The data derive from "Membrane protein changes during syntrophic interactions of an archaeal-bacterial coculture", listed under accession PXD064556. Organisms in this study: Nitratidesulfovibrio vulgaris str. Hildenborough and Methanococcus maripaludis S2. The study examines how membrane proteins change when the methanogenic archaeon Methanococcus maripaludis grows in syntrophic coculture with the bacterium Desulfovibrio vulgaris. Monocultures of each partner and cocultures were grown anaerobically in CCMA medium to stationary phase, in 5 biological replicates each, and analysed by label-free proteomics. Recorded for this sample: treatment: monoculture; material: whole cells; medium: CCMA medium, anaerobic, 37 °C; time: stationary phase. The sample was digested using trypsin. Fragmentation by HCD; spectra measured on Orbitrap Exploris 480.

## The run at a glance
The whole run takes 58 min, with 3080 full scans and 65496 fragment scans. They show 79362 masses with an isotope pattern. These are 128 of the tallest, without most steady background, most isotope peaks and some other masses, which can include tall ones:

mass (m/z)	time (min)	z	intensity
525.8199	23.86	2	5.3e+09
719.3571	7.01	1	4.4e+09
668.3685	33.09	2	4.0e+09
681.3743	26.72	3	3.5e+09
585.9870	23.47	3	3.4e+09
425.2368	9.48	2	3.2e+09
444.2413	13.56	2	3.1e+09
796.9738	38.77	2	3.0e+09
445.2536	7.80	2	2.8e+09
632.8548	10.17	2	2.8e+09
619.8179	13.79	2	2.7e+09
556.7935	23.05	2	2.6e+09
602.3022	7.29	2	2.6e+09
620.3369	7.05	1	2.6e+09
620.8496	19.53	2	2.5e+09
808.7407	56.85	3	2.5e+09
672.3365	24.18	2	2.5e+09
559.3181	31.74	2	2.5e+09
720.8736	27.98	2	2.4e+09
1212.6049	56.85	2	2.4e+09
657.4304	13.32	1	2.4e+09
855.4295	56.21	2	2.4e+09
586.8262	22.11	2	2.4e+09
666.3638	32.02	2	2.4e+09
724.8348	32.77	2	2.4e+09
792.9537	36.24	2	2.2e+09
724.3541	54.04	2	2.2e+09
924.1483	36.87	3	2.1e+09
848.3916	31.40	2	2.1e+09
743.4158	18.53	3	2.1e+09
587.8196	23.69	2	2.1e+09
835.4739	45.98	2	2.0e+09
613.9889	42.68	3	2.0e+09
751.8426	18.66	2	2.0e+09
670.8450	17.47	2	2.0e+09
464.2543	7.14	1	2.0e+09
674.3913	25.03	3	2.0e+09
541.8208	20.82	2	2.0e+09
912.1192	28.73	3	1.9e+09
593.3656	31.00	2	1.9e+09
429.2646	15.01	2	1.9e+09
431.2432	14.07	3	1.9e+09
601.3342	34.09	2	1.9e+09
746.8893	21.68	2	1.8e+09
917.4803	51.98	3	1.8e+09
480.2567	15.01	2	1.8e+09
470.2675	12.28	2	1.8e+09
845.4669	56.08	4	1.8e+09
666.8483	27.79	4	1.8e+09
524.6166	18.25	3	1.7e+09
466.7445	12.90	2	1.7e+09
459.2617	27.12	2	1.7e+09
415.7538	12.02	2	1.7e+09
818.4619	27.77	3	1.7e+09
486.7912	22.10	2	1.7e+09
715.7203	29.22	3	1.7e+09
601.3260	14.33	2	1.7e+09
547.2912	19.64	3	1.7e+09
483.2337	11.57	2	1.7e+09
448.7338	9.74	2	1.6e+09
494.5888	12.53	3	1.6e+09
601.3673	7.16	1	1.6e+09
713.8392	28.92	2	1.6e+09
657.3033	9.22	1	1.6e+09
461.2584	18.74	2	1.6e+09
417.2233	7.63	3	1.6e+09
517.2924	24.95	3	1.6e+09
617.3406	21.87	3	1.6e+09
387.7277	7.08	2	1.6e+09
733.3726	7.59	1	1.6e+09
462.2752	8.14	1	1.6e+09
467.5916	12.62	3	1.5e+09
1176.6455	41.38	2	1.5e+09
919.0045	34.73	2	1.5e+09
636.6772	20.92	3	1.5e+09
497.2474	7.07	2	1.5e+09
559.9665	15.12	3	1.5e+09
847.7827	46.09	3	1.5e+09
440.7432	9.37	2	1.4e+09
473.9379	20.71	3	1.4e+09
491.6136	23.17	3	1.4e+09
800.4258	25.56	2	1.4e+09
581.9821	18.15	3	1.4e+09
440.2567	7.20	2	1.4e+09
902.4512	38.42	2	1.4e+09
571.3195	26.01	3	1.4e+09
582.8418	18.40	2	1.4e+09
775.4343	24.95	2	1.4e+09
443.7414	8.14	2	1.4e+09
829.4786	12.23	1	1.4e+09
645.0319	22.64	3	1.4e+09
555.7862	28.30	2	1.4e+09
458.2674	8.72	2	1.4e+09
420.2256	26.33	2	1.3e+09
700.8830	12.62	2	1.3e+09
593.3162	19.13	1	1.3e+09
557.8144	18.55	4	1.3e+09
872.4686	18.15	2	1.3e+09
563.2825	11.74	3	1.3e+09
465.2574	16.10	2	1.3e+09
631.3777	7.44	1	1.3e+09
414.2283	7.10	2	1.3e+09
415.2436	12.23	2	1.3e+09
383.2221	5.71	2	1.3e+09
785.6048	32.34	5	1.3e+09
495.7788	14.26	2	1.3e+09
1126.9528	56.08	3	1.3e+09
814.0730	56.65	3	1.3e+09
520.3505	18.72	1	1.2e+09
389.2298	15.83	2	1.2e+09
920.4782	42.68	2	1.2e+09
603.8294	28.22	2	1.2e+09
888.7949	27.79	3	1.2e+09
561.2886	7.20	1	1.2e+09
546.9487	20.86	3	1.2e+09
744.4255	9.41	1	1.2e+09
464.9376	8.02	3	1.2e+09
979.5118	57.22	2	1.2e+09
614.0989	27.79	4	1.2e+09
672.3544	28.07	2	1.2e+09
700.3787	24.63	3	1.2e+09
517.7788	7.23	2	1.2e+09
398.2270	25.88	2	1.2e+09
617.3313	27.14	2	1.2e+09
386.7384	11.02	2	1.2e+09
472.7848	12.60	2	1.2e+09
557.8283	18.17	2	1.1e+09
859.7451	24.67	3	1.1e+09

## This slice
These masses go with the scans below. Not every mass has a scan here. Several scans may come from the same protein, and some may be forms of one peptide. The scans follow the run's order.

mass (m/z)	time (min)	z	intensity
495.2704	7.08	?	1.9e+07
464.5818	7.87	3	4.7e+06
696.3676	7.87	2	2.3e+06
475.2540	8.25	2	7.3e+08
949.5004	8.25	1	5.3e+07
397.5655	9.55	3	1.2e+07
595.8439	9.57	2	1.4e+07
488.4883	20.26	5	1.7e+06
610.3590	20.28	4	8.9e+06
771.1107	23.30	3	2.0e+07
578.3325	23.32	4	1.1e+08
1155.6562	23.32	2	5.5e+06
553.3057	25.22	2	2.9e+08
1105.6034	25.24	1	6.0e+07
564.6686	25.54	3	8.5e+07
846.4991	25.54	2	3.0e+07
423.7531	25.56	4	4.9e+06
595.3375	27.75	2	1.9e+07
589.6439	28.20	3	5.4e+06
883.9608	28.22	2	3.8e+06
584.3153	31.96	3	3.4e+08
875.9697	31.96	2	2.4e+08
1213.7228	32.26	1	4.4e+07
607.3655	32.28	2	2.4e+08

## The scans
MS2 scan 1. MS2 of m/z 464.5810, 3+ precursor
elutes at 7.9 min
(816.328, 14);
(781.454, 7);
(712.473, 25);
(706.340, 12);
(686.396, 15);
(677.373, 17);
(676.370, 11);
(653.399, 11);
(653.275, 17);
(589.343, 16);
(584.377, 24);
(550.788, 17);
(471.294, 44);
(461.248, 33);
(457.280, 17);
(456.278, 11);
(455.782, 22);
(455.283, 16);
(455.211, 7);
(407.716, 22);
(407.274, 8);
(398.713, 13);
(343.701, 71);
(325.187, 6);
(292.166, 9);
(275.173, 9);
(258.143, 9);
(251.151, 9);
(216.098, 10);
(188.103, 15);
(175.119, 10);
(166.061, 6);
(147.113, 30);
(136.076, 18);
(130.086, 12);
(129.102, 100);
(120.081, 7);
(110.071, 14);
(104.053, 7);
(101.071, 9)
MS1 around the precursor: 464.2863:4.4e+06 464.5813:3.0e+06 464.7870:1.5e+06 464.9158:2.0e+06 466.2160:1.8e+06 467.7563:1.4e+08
Plausible peptides:
1. YKVEADPKNTAR, probability 0.90
Fragment annotation:
mz,ion
136.08,Y immonium
175.12,y(1)
292.17,b(2)
343.70,y(6)++
461.25,y(4)
550.79,y(10)++
589.34,y(5)
686.40,y(6)
706.34,b(6)

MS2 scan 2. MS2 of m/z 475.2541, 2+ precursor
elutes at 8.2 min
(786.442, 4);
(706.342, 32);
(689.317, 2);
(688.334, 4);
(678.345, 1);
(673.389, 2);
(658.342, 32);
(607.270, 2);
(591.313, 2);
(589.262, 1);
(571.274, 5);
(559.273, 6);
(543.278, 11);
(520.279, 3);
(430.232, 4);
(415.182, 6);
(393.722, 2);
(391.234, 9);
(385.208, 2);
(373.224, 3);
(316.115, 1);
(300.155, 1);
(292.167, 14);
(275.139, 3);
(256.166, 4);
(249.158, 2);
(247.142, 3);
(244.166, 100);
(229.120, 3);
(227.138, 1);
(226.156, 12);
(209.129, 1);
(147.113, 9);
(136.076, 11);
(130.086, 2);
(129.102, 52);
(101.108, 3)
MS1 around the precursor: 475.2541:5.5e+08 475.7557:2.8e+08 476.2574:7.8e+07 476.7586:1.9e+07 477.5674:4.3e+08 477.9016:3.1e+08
Compared with scan 1, this peptide measures about 442.23 Da lighter. Shared peaks include scan 1's b(2) and b(6). Moved by the same mass: scan 1's y(5) to 147.11 (y(1) here), y(6) to 244.17 (y(2) here).
Plausible peptides:
1. YKVEADPK, probability 0.99
Fragment annotation:
mz,ion
101.11,K immonium
129.10,y(1)-H2O
130.09,y(1)-NH3
136.08,Y immonium
147.11,y(1)
226.16,y(2)-H2O
227.14,y(2)-NH3
229.12,int(VE)
244.17,y(2)
275.14,b(2)-NH3
292.17,b(2)
300.16,int(VEA)
316.12,int(EAD)
373.22,b(3)-H2O
385.21,y(7)-NH3++
391.23,b(3)
393.72,y(7)++
415.18,int(VEAD)
430.23,y(4)
520.28,b(4)
559.27,y(5)
591.31,b(5)
658.34,y(6)
678.35,a(6)
688.33,b(6)-H2O
689.32,b(6)-NH3
706.34,b(6)
786.44,y(7)

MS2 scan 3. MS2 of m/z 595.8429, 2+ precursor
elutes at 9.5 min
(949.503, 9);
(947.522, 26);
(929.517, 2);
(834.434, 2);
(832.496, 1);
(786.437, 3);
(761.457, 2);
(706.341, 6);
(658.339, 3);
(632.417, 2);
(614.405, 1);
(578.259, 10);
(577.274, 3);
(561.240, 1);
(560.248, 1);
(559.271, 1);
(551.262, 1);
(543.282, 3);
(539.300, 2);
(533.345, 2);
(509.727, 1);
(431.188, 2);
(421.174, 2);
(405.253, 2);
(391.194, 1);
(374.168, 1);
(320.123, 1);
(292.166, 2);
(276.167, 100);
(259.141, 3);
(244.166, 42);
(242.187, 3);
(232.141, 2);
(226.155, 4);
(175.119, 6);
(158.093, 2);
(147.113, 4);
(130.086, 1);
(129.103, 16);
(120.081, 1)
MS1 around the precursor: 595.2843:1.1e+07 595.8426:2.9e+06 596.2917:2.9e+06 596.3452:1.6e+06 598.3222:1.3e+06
Compared with scan 2, this peptide measures about 241.18 Da heavier. Recurring here: scan 2's y(1), y(2), y(5), y(6) and y(7). Shifted by that mass: scan 2's b(2) to 533.35 (b(4) here), b(3) to 632.42 (b(5) here), b(4) to 761.46 (b(6) here), b(5) to 832.50 (b(7) here), b(6) to 947.52 (b(8) here).
Plausible peptides:
1. LKYKVEADPK, probability 0.99
Fragment annotation:
mz,ion
129.10,y(1)-H2O
130.09,y(1)-NH3
147.11,y(1)
226.16,y(2)-H2O
242.19,b(2)
244.17,y(2)
405.25,b(3)
533.35,b(4)
539.30,y(9)++
559.27,y(5)
614.41,b(5)-H2O
632.42,b(5)
658.34,y(6)
761.46,b(6)
786.44,y(7)
832.50,b(7)
929.52,b(8)-H2O
947.52,b(8)
949.50,y(8)

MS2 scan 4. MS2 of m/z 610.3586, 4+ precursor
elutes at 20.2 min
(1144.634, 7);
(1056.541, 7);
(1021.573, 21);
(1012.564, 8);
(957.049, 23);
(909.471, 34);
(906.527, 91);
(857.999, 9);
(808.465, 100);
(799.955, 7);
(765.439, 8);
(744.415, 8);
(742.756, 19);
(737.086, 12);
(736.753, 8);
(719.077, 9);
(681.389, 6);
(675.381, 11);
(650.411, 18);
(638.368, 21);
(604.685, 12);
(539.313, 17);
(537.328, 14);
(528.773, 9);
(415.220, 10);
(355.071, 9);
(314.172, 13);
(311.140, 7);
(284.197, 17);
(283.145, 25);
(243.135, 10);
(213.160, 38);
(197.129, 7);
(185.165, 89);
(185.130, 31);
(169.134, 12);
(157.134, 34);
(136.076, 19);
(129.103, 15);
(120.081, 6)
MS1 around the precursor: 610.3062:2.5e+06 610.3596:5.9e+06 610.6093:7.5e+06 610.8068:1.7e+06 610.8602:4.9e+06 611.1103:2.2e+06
Plausible peptides:
1. VIALETPVPFKVHNKDLPHRK, probability 0.99
Fragment annotation:
mz,ion
120.08,F immonium
129.10,y(1)-H2O
157.13,int(IA-CO)
169.13,int(PV-CO)
185.13,int(IA)
185.17,a(2)
197.13,int(PV)
213.16,b(2)
243.14,int(LE)
284.20,b(3)
314.17,int(ALE)
415.22,int(ALET)
537.33,y(4)
539.31,y(13)+++
604.69,y(15)+++
638.37,y(16)+++
650.41,y(5)
681.39,y(17)+++
719.08,y(18)+++
742.76,y(19)+++
765.44,y(6)
799.96,y(13)-NH3++
808.47,y(13)++
858.00,y(14)++
906.53,y(15)++
957.05,y(16)++
1012.56,y(17)-H2O++
1021.57,y(17)++
1144.63,y(9)

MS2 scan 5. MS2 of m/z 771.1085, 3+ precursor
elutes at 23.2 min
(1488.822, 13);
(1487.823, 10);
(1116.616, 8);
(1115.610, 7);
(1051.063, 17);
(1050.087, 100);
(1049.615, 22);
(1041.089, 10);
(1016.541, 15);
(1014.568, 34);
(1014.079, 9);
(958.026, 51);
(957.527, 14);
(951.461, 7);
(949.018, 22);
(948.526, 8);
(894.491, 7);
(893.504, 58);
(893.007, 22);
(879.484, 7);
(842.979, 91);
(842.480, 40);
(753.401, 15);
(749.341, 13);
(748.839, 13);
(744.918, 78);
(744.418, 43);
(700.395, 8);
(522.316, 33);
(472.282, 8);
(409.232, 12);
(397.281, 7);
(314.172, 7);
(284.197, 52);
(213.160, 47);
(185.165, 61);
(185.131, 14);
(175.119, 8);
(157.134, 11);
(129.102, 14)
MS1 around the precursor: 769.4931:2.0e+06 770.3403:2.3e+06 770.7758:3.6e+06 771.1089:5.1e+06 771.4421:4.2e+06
Plausible peptides:
1. VIALETPVPFKVHNKDLPHR selected as M+1, probability 0.99
Fragment annotation:
mz,ion
175.12,y(1)
185.17,a(2)
213.16,b(2)
284.20,b(3)
314.17,int(ALE)
397.28,b(4)
409.23,y(3)
522.32,y(4)
744.42,y(12)++
744.92,y(12)++ iso1
842.48,y(14)++
842.98,y(14)++ iso1
879.48,y(7)
893.01,y(15)++
893.50,y(15)++ iso1
948.53,y(16)-H2O++
949.02,y(16)-NH3++
957.53,y(16)++
958.03,y(16)++ iso1
1016.54,y(8)
1049.62,b(10)-H2O
1115.61,y(9)
1116.62,y(9) iso1
1487.82,y(12)
1488.82,y(12) iso1

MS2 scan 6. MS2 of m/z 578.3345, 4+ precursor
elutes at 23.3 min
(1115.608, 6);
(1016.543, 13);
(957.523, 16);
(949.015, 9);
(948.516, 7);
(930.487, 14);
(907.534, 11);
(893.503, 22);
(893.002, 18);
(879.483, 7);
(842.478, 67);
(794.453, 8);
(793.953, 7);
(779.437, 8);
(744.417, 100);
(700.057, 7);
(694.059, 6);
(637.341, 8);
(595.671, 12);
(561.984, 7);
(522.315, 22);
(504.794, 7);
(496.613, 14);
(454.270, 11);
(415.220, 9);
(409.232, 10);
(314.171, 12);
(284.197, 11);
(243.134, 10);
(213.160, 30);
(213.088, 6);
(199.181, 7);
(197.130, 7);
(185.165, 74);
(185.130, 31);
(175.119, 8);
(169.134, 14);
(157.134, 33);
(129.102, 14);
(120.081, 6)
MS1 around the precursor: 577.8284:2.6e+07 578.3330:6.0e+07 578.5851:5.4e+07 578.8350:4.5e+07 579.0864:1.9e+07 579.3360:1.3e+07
Against scan 4, the neutral mass is about 128.10 Da lighter. Recurring here: scan 4's b(2) and b(3). Moved by the same mass, divided by the ion's charge: scan 4's y(4) to 409.23 (y(3) here), y(5) to 522.32 (y(4) here), y(6) to 637.34 (y(5) here), y(9) to 1016.54 (y(8) here), y(13)++ to 744.42 (y(12)++ here).
Plausible peptides:
1. VIALETPVPFKVHNKDLPHR, probability 0.99
Fragment annotation:
mz,ion
120.08,F immonium
157.13,int(IA-CO)
169.13,int(PV-CO)
175.12,y(1)
185.13,int(IA)
185.17,a(2)
197.13,int(PV)
213.16,b(2)
243.13,int(LE)
284.20,b(3)
314.17,int(ALE)
409.23,y(3)
415.22,int(ALET)
454.27,int(KDLP)
496.61,y(12)+++
522.32,y(4)
561.98,y(14)+++
595.67,y(15)+++
637.34,y(5)
700.06,y(18)+++
744.42,y(12)++
793.95,y(13)++
794.45,y(13)++ iso1
842.48,y(14)++
879.48,y(7)
893.00,y(15)++
893.50,y(15)++ iso1
948.52,y(16)-H2O++
949.02,y(16)-NH3++
957.52,y(16)++
1016.54,y(8)
1115.61,y(9)

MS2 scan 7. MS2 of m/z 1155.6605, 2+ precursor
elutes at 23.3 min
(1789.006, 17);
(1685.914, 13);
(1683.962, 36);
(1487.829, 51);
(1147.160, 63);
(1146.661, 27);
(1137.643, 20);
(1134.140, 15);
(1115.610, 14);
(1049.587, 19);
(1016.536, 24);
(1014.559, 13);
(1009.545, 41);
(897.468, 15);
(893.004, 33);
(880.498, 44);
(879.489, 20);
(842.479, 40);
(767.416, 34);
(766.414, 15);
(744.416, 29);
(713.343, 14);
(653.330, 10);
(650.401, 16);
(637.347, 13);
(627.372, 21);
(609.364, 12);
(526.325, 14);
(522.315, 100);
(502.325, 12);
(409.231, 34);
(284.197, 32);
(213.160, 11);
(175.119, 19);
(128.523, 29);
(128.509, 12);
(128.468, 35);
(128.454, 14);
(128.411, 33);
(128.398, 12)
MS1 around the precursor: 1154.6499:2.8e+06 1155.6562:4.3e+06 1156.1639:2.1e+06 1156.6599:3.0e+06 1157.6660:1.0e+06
Same neutral mass as scan 6, in a different charge state and at about the same time. Recurring here: scan 6's y(4), y(5), y(7), y(8), y(9), y(12)++, y(14)++ and y(15)++.
Plausible peptides:
1. VIALETPVPFKVHNKDLPHR, probability 0.99
Fragment annotation:
mz,ion
175.12,y(1)
213.16,b(2)
284.20,b(3)
409.23,y(3)
522.32,y(4)
526.33,b(5)
609.36,b(6)-H2O
627.37,b(6)
637.35,y(5)
744.42,y(12)++
842.48,y(14)++
879.49,y(7)
893.00,y(15)++
1016.54,y(8)
1049.59,y(18)++
1115.61,y(9)
1146.66,p-H2O++
1147.16,p-NH3++
1487.83,y(12)
1683.96,y(14)
1789.01,b(16)

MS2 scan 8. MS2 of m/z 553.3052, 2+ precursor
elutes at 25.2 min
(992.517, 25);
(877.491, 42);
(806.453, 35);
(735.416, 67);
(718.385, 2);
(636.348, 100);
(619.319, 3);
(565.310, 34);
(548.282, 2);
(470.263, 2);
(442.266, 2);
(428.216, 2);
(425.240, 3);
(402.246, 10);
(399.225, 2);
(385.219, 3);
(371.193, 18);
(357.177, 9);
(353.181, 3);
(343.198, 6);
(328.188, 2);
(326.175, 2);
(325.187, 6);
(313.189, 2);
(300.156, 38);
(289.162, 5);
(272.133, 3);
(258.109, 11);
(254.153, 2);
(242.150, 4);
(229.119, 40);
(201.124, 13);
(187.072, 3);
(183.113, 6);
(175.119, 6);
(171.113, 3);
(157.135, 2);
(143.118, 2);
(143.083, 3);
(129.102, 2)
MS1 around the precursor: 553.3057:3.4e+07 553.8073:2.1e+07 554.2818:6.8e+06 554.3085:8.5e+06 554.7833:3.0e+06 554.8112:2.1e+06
Plausible peptides:
1. LDAAVAYLNR, probability 0.99
Fragment annotation:
mz,ion
143.08,int(AA)
143.12,int(AV-CO)
171.11,int(AV)
175.12,y(1)
187.07,int(DA)
201.12,a(2)
229.12,b(2)
242.15,int(AAV)
258.11,int(DAA)
272.13,y(2)-NH3
289.16,y(2)
300.16,b(3)
313.19,int(AAVA)
343.20,a(4)
353.18,b(4)-H2O
357.18,int(DAAV)
371.19,b(4)
385.22,y(3)-NH3
402.25,y(3)
442.27,a(5)
470.26,b(5)
548.28,y(4)-NH3
565.31,y(4)
619.32,y(5)-NH3
636.35,y(5)
718.39,y(6)-NH3
735.42,y(6)
806.45,y(7)
877.49,y(8)
992.52,y(9)

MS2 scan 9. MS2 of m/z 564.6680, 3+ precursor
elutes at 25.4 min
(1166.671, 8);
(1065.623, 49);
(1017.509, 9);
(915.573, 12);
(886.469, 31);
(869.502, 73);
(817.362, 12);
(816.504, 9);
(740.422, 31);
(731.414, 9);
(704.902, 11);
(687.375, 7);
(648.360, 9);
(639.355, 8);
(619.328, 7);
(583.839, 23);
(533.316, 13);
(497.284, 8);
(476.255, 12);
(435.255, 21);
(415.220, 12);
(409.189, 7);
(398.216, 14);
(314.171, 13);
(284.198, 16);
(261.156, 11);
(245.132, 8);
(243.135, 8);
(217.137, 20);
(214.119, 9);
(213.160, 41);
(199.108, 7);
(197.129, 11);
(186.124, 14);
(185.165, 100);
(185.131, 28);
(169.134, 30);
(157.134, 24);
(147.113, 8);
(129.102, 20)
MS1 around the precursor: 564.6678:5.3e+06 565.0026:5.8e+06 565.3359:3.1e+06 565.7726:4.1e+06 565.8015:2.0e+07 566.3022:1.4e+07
Relative to scan 7, this peptide measures about 618.32 Da lighter. The peaks in common include that scan's b(2) and b(3). Shifted by that mass, divided by the ion's charge: scan 7's y(7) to 261.16 (y(2) here), y(8) to 398.22 (y(3) here), y(9) to 497.28 (y(4) here), y(12) to 869.50 (y(7) here), y(12)++ to 435.26 (y(7)++ here).
Plausible peptides:
1. VIALETPVPFKVHNK, probability 0.99
Fragment annotation:
mz,ion
129.10,y(1)-H2O
147.11,y(1)
157.13,int(IA-CO)
169.13,int(PV-CO)
185.13,int(IA)
185.17,a(2)
197.13,int(PV)
199.11,int(TP)
213.16,b(2)
243.14,int(LE)
245.13,int(PF)
261.16,y(2)
284.20,b(3)
314.17,int(ALE)
398.22,y(3)
415.22,int(ALET)
435.26,y(7)++
497.28,y(4)
533.32,y(9)++
583.84,y(10)++
639.36,y(11)-H2O++
648.36,y(11)++
704.90,y(12)++
731.41,y(13)-H2O++
740.42,y(13)++
869.50,y(7)
1065.62,y(9)
1166.67,y(10)

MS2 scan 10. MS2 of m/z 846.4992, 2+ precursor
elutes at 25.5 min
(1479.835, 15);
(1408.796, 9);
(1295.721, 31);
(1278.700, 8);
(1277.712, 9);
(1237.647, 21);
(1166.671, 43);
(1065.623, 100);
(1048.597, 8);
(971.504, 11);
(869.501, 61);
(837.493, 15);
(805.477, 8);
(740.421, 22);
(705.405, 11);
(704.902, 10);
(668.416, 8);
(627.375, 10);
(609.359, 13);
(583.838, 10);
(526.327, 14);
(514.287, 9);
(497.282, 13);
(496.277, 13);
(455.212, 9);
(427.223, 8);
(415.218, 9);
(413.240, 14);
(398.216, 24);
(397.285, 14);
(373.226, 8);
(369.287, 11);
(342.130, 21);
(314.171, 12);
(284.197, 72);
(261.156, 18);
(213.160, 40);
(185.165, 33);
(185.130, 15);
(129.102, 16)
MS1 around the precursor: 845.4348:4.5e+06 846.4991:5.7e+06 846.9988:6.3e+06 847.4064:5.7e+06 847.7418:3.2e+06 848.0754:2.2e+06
The same neutral mass as scan 9, at another charge and at about the same time. Shared peaks include scan 9's y(3), y(4), y(7), y(9), y(10), y(10)++, y(12)++ and y(13)++.
Plausible peptides:
1. VIALETPVPFKVHNK, probability 0.99
Fragment annotation:
mz,ion
129.10,y(1)-H2O
185.13,int(IA)
185.17,a(2)
213.16,b(2)
261.16,y(2)
284.20,b(3)
314.17,int(ALE)
369.29,a(4)
373.23,int(PFK)
397.29,b(4)
398.22,y(3)
415.22,int(ALET)
497.28,y(4)
526.33,b(5)
583.84,y(10)++
609.36,b(6)-H2O
627.38,b(6)
668.42,int(PVPFKV)
704.90,y(12)++
705.41,y(12)++ iso1
740.42,y(13)++
805.48,b(8)-H2O
837.49,p-H2O++
869.50,y(7)
1048.60,y(9)-NH3
1065.62,y(9)
1166.67,y(10)
1277.71,y(11)-H2O
1295.72,y(11)
1408.80,y(12)
1479.84,y(13)

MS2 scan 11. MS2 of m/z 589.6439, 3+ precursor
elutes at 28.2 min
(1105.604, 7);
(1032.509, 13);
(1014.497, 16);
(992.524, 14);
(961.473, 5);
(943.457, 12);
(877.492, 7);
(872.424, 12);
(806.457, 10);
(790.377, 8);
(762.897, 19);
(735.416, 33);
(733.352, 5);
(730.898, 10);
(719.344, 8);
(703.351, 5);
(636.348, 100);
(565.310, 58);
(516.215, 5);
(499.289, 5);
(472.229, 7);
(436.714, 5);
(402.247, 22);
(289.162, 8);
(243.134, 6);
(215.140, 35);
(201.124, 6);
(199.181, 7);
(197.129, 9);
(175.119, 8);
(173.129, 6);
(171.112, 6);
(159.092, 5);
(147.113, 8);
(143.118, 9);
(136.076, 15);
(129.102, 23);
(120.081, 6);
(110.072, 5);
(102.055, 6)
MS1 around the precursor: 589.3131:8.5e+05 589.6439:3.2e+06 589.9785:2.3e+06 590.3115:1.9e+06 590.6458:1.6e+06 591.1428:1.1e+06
Against scan 8, the neutral mass is about 661.31 Da heavier. Recurring here: scan 8's y(2), y(3), y(4), y(5), y(6), y(7), y(8) and y(9). Moved by the same mass: that scan's b(3) to 961.47 (b(9) here), b(4) to 1032.51 (b(10) here).
Plausible peptides:
1. ELSGM(ox)KLDAAVAYLNR, probability 0.99
Fragment annotation:
mz,ion
102.06,a(1)
136.08,Y immonium
143.12,int(AV-CO)
171.11,int(AV)
173.13,int(LS-CO)
175.12,y(1)
201.12,int(LS)
215.14,a(2)
243.13,b(2)
289.16,y(2)
402.25,y(3)
436.71,b(8)-H2O++
472.23,b(9)-H2O++
516.22,b(5)-H2O
565.31,y(4)
636.35,y(5)
730.90,y(14)-CH4SO++
735.42,y(6)
762.90,y(14)++
806.46,y(7)
872.42,b(8)-H2O
877.49,y(8)
943.46,b(9)-H2O
961.47,b(9)
992.52,y(9)
1014.50,b(10)-H2O
1032.51,b(10)
1105.60,y(10)

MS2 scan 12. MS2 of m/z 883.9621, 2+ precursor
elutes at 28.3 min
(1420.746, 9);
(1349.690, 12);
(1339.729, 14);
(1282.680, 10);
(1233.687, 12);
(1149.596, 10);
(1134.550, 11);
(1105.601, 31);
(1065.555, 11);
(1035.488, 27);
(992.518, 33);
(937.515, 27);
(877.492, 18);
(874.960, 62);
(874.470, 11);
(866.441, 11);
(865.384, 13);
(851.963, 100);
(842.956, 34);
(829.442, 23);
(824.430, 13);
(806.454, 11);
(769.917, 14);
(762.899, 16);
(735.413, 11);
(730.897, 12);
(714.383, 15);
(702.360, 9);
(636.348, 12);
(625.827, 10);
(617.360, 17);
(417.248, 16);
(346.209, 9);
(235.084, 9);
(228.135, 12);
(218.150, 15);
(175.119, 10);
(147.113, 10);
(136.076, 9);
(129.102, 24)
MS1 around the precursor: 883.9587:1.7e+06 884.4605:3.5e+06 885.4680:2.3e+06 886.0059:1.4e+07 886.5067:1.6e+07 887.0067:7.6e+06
The same neutral mass as scan 11, at another charge and at about the same time. The peaks in common include scan 11's y(1), y(5), y(6), y(7), y(8), y(9), y(10) and y(14)++.
Plausible peptides:
1. ELSGM(ox)KLDAAVAYLNR, probability 0.99
Fragment annotation:
mz,ion
136.08,Y immonium
175.12,y(1)
617.36,y(11)++
636.35,y(5)
730.90,y(14)-CH4SO++
735.41,y(6)
762.90,y(14)++
806.45,y(7)
851.96,p-CH4SO++
874.96,p-H2O++
877.49,y(8)
992.52,y(9)
1105.60,y(10)
1233.69,y(11)
1420.75,y(13)-NH3

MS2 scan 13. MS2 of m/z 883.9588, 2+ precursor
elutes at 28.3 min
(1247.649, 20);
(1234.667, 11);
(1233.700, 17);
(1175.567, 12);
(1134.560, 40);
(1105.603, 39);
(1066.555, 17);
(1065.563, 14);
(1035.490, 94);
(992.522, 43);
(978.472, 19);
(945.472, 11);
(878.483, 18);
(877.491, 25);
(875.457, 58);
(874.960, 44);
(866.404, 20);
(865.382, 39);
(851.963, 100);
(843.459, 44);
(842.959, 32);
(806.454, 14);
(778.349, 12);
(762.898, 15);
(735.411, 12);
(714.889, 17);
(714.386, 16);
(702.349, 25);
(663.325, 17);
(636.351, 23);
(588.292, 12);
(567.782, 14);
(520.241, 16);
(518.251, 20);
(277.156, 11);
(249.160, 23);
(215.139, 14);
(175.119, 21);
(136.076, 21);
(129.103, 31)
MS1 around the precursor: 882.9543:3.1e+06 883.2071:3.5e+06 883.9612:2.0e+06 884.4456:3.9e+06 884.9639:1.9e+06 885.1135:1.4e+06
Same precursor as scan 12 and at about the same time. Shared peaks include that scan's y(5), y(6), y(7), y(8), y(9), y(10), y(11) and y(14)++.
Plausible peptides:
1. ELSGM(ox)KLDAAVAYLNR, probability 0.99
Fragment annotation:
mz,ion
136.08,Y immonium
175.12,y(1)
215.14,a(2)
636.35,y(5)
735.41,y(6)
762.90,y(14)++
806.45,y(7)
851.96,p-CH4SO++
874.96,p-H2O++
875.46,p-H2O++ iso1
877.49,y(8)
992.52,y(9)
1105.60,y(10)
1233.70,y(11)

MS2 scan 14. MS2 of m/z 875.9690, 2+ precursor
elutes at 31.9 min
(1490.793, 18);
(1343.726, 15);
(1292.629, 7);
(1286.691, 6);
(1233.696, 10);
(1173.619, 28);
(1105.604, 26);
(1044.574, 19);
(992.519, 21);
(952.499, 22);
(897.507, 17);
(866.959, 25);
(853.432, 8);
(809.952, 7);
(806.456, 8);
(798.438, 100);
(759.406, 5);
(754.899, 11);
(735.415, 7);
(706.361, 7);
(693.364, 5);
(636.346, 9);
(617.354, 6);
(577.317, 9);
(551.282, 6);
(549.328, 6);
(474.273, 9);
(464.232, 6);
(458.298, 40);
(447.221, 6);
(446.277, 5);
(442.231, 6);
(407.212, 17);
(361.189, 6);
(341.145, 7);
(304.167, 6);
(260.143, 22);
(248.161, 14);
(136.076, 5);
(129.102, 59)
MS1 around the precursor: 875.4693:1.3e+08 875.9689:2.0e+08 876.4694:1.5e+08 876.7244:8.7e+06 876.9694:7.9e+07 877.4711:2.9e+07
Compared with scan 13, this peptide measures about 15.98 Da lighter. The peaks in common include that scan's y(5), y(6), y(7), y(9), y(10) and y(11). Moved by the same mass, divided by the ion's charge: scan 13's y(14)++ to 754.90.
Plausible peptides:
1. ELSGMKLDAAVAYLNR, probability 0.90
Fragment annotation:
mz,ion
136.08,Y immonium
464.23,b(9)-H2O++
617.35,y(11)++
636.35,y(5)
735.42,y(6)
754.90,y(14)++
759.41,b(7)
806.46,y(7)
866.96,p-H2O++
992.52,y(9)
1105.60,y(10)
1233.70,y(11)
1490.79,y(14)-H2O
Probable second peptide in the scan: MKFGIEFVPNEPITK/2 at m/z 875.47, with y(2) 248.16, b(2) 260.14, b(3) 407.21, y(4) 458.30, b(5) 577.32, b(6) 706.36, y(7) 798.44, b(7) 853.43, y(8) 897.51, b(8) 952.50, y(9) 1044.57, y(10) 1173.62, b(11) 1292.63, y(12) 1343.73

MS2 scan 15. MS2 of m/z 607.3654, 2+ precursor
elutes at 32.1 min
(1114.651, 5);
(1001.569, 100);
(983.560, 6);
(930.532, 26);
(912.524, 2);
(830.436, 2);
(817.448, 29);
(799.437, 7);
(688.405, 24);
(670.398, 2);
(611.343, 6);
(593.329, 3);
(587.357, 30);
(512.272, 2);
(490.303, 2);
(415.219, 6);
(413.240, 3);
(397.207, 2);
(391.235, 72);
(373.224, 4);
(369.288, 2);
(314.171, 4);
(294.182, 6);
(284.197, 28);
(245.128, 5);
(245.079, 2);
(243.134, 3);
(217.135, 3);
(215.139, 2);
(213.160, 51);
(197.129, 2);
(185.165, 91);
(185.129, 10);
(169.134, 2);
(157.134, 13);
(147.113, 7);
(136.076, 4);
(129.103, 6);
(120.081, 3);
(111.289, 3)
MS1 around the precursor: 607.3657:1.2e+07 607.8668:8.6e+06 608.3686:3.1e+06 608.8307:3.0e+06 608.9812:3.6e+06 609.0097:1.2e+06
Compared with scan 9, this peptide measures about 478.27 Da lighter. The peaks in common include that scan's b(2), b(3) and y(1). Moved by the same mass: scan 9's y(7) to 391.24 (y(3) here), y(9) to 587.36 (y(5) here), y(10) to 688.41 (y(6) here).
Plausible peptides:
1. VIALETPVPFK, probability 0.99
Fragment annotation:
mz,ion
120.08,F immonium
129.10,y(1)-H2O
147.11,y(1)
157.13,int(IA-CO)
169.13,int(PV-CO)
185.13,int(IA)
185.17,a(2)
197.13,int(PV)
213.16,b(2)
215.14,int(LE-CO)
217.14,int(PF-CO)
243.13,int(LE)
245.13,int(PF)
284.20,b(3)
294.18,y(2)
314.17,int(ALE)
373.22,y(3)-H2O
391.24,y(3)
415.22,int(ALET)
490.30,y(4)
587.36,y(5)
670.40,y(6)-H2O
688.41,y(6)
799.44,y(7)-H2O
817.45,y(7)
912.52,y(8)-H2O
930.53,y(8)
983.56,y(9)-H2O
1001.57,y(9)
1114.65,y(10)

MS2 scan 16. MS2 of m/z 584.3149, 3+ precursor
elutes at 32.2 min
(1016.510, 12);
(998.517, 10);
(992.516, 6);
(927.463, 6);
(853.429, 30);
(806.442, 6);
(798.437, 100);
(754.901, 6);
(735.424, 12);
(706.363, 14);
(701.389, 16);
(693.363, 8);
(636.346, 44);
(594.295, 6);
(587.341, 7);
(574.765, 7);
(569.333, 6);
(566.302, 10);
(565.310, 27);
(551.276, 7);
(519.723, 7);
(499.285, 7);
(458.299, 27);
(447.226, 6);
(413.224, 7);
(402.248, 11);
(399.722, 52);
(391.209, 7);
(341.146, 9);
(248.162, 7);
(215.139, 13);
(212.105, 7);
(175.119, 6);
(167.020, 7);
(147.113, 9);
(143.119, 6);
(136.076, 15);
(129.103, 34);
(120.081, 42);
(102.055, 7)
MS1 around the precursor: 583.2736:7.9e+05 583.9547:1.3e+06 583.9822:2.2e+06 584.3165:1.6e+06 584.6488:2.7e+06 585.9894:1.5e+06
Same neutral mass as scan 14, at another charge and at about the same time. The peaks in common include scan 14's y(5), y(9) and y(14)++.
Plausible peptides:
1. ELSGMKLDAAVAYLNR, probability 0.99
Fragment annotation:
mz,ion
102.06,a(1)
136.08,Y immonium
175.12,y(1)
215.14,a(2)
402.25,y(3)
565.31,y(4)
636.35,y(5)
754.90,y(14)++
927.46,b(9)-H2O
992.52,y(9)
1016.51,b(10)
Probable second peptide in the scan: MKFGIEFVPNEPITK/3 at m/z 583.98, with y(1) 147.11, y(2) 248.16, y(4) 458.30, y(5) 587.34, b(6) 706.36, y(7) 798.44, b(7) 853.43

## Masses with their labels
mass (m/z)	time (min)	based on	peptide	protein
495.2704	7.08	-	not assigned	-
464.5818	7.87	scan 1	YKVEADPKNTAR	rpl22
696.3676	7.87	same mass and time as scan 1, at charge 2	YKVEADPKNTAR	rpl22
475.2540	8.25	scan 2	YKVEADPK	rpl22
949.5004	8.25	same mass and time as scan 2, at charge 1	YKVEADPK	rpl22
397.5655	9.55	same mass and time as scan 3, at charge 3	LKYKVEADPK	rpl22
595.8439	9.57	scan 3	LKYKVEADPK	rpl22
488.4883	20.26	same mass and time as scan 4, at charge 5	VIALETPVPFKVHNKDLPHRK	rpl22
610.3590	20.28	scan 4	VIALETPVPFKVHNKDLPHRK	rpl22
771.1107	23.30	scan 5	VIALETPVPFKVHNKDLPHR selected as M+1	rpl22
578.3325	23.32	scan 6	VIALETPVPFKVHNKDLPHR	rpl22
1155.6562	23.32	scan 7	VIALETPVPFKVHNKDLPHR	rpl22
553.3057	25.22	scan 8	LDAAVAYLNR	rpl22
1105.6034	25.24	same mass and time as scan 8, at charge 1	LDAAVAYLNR	rpl22
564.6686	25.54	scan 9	VIALETPVPFKVHNK	rpl22
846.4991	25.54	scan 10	VIALETPVPFKVHNK	rpl22
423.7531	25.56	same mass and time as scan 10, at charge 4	VIALETPVPFKVHNK	rpl22
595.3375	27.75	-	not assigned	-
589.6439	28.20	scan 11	ELSGM(ox)KLDAAVAYLNR	rpl22
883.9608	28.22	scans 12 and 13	ELSGM(ox)KLDAAVAYLNR	rpl22
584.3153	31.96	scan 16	ELSGMKLDAAVAYLNR	rpl22
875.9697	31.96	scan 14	ELSGMKLDAAVAYLNR	rpl22
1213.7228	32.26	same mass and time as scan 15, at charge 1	VIALETPVPFK	rpl22
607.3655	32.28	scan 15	VIALETPVPFK	rpl22

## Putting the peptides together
- Scans 1, 2, 3, 4, 5, 6, 7, 8, 9, 10, 11, 12, 13, 14, 15 and 16: 9 peptides of Large ribosomal subunit protein uL22 (rpl22, P62649). These scans cover residues 4-17 and 36-72 of its 153 residues.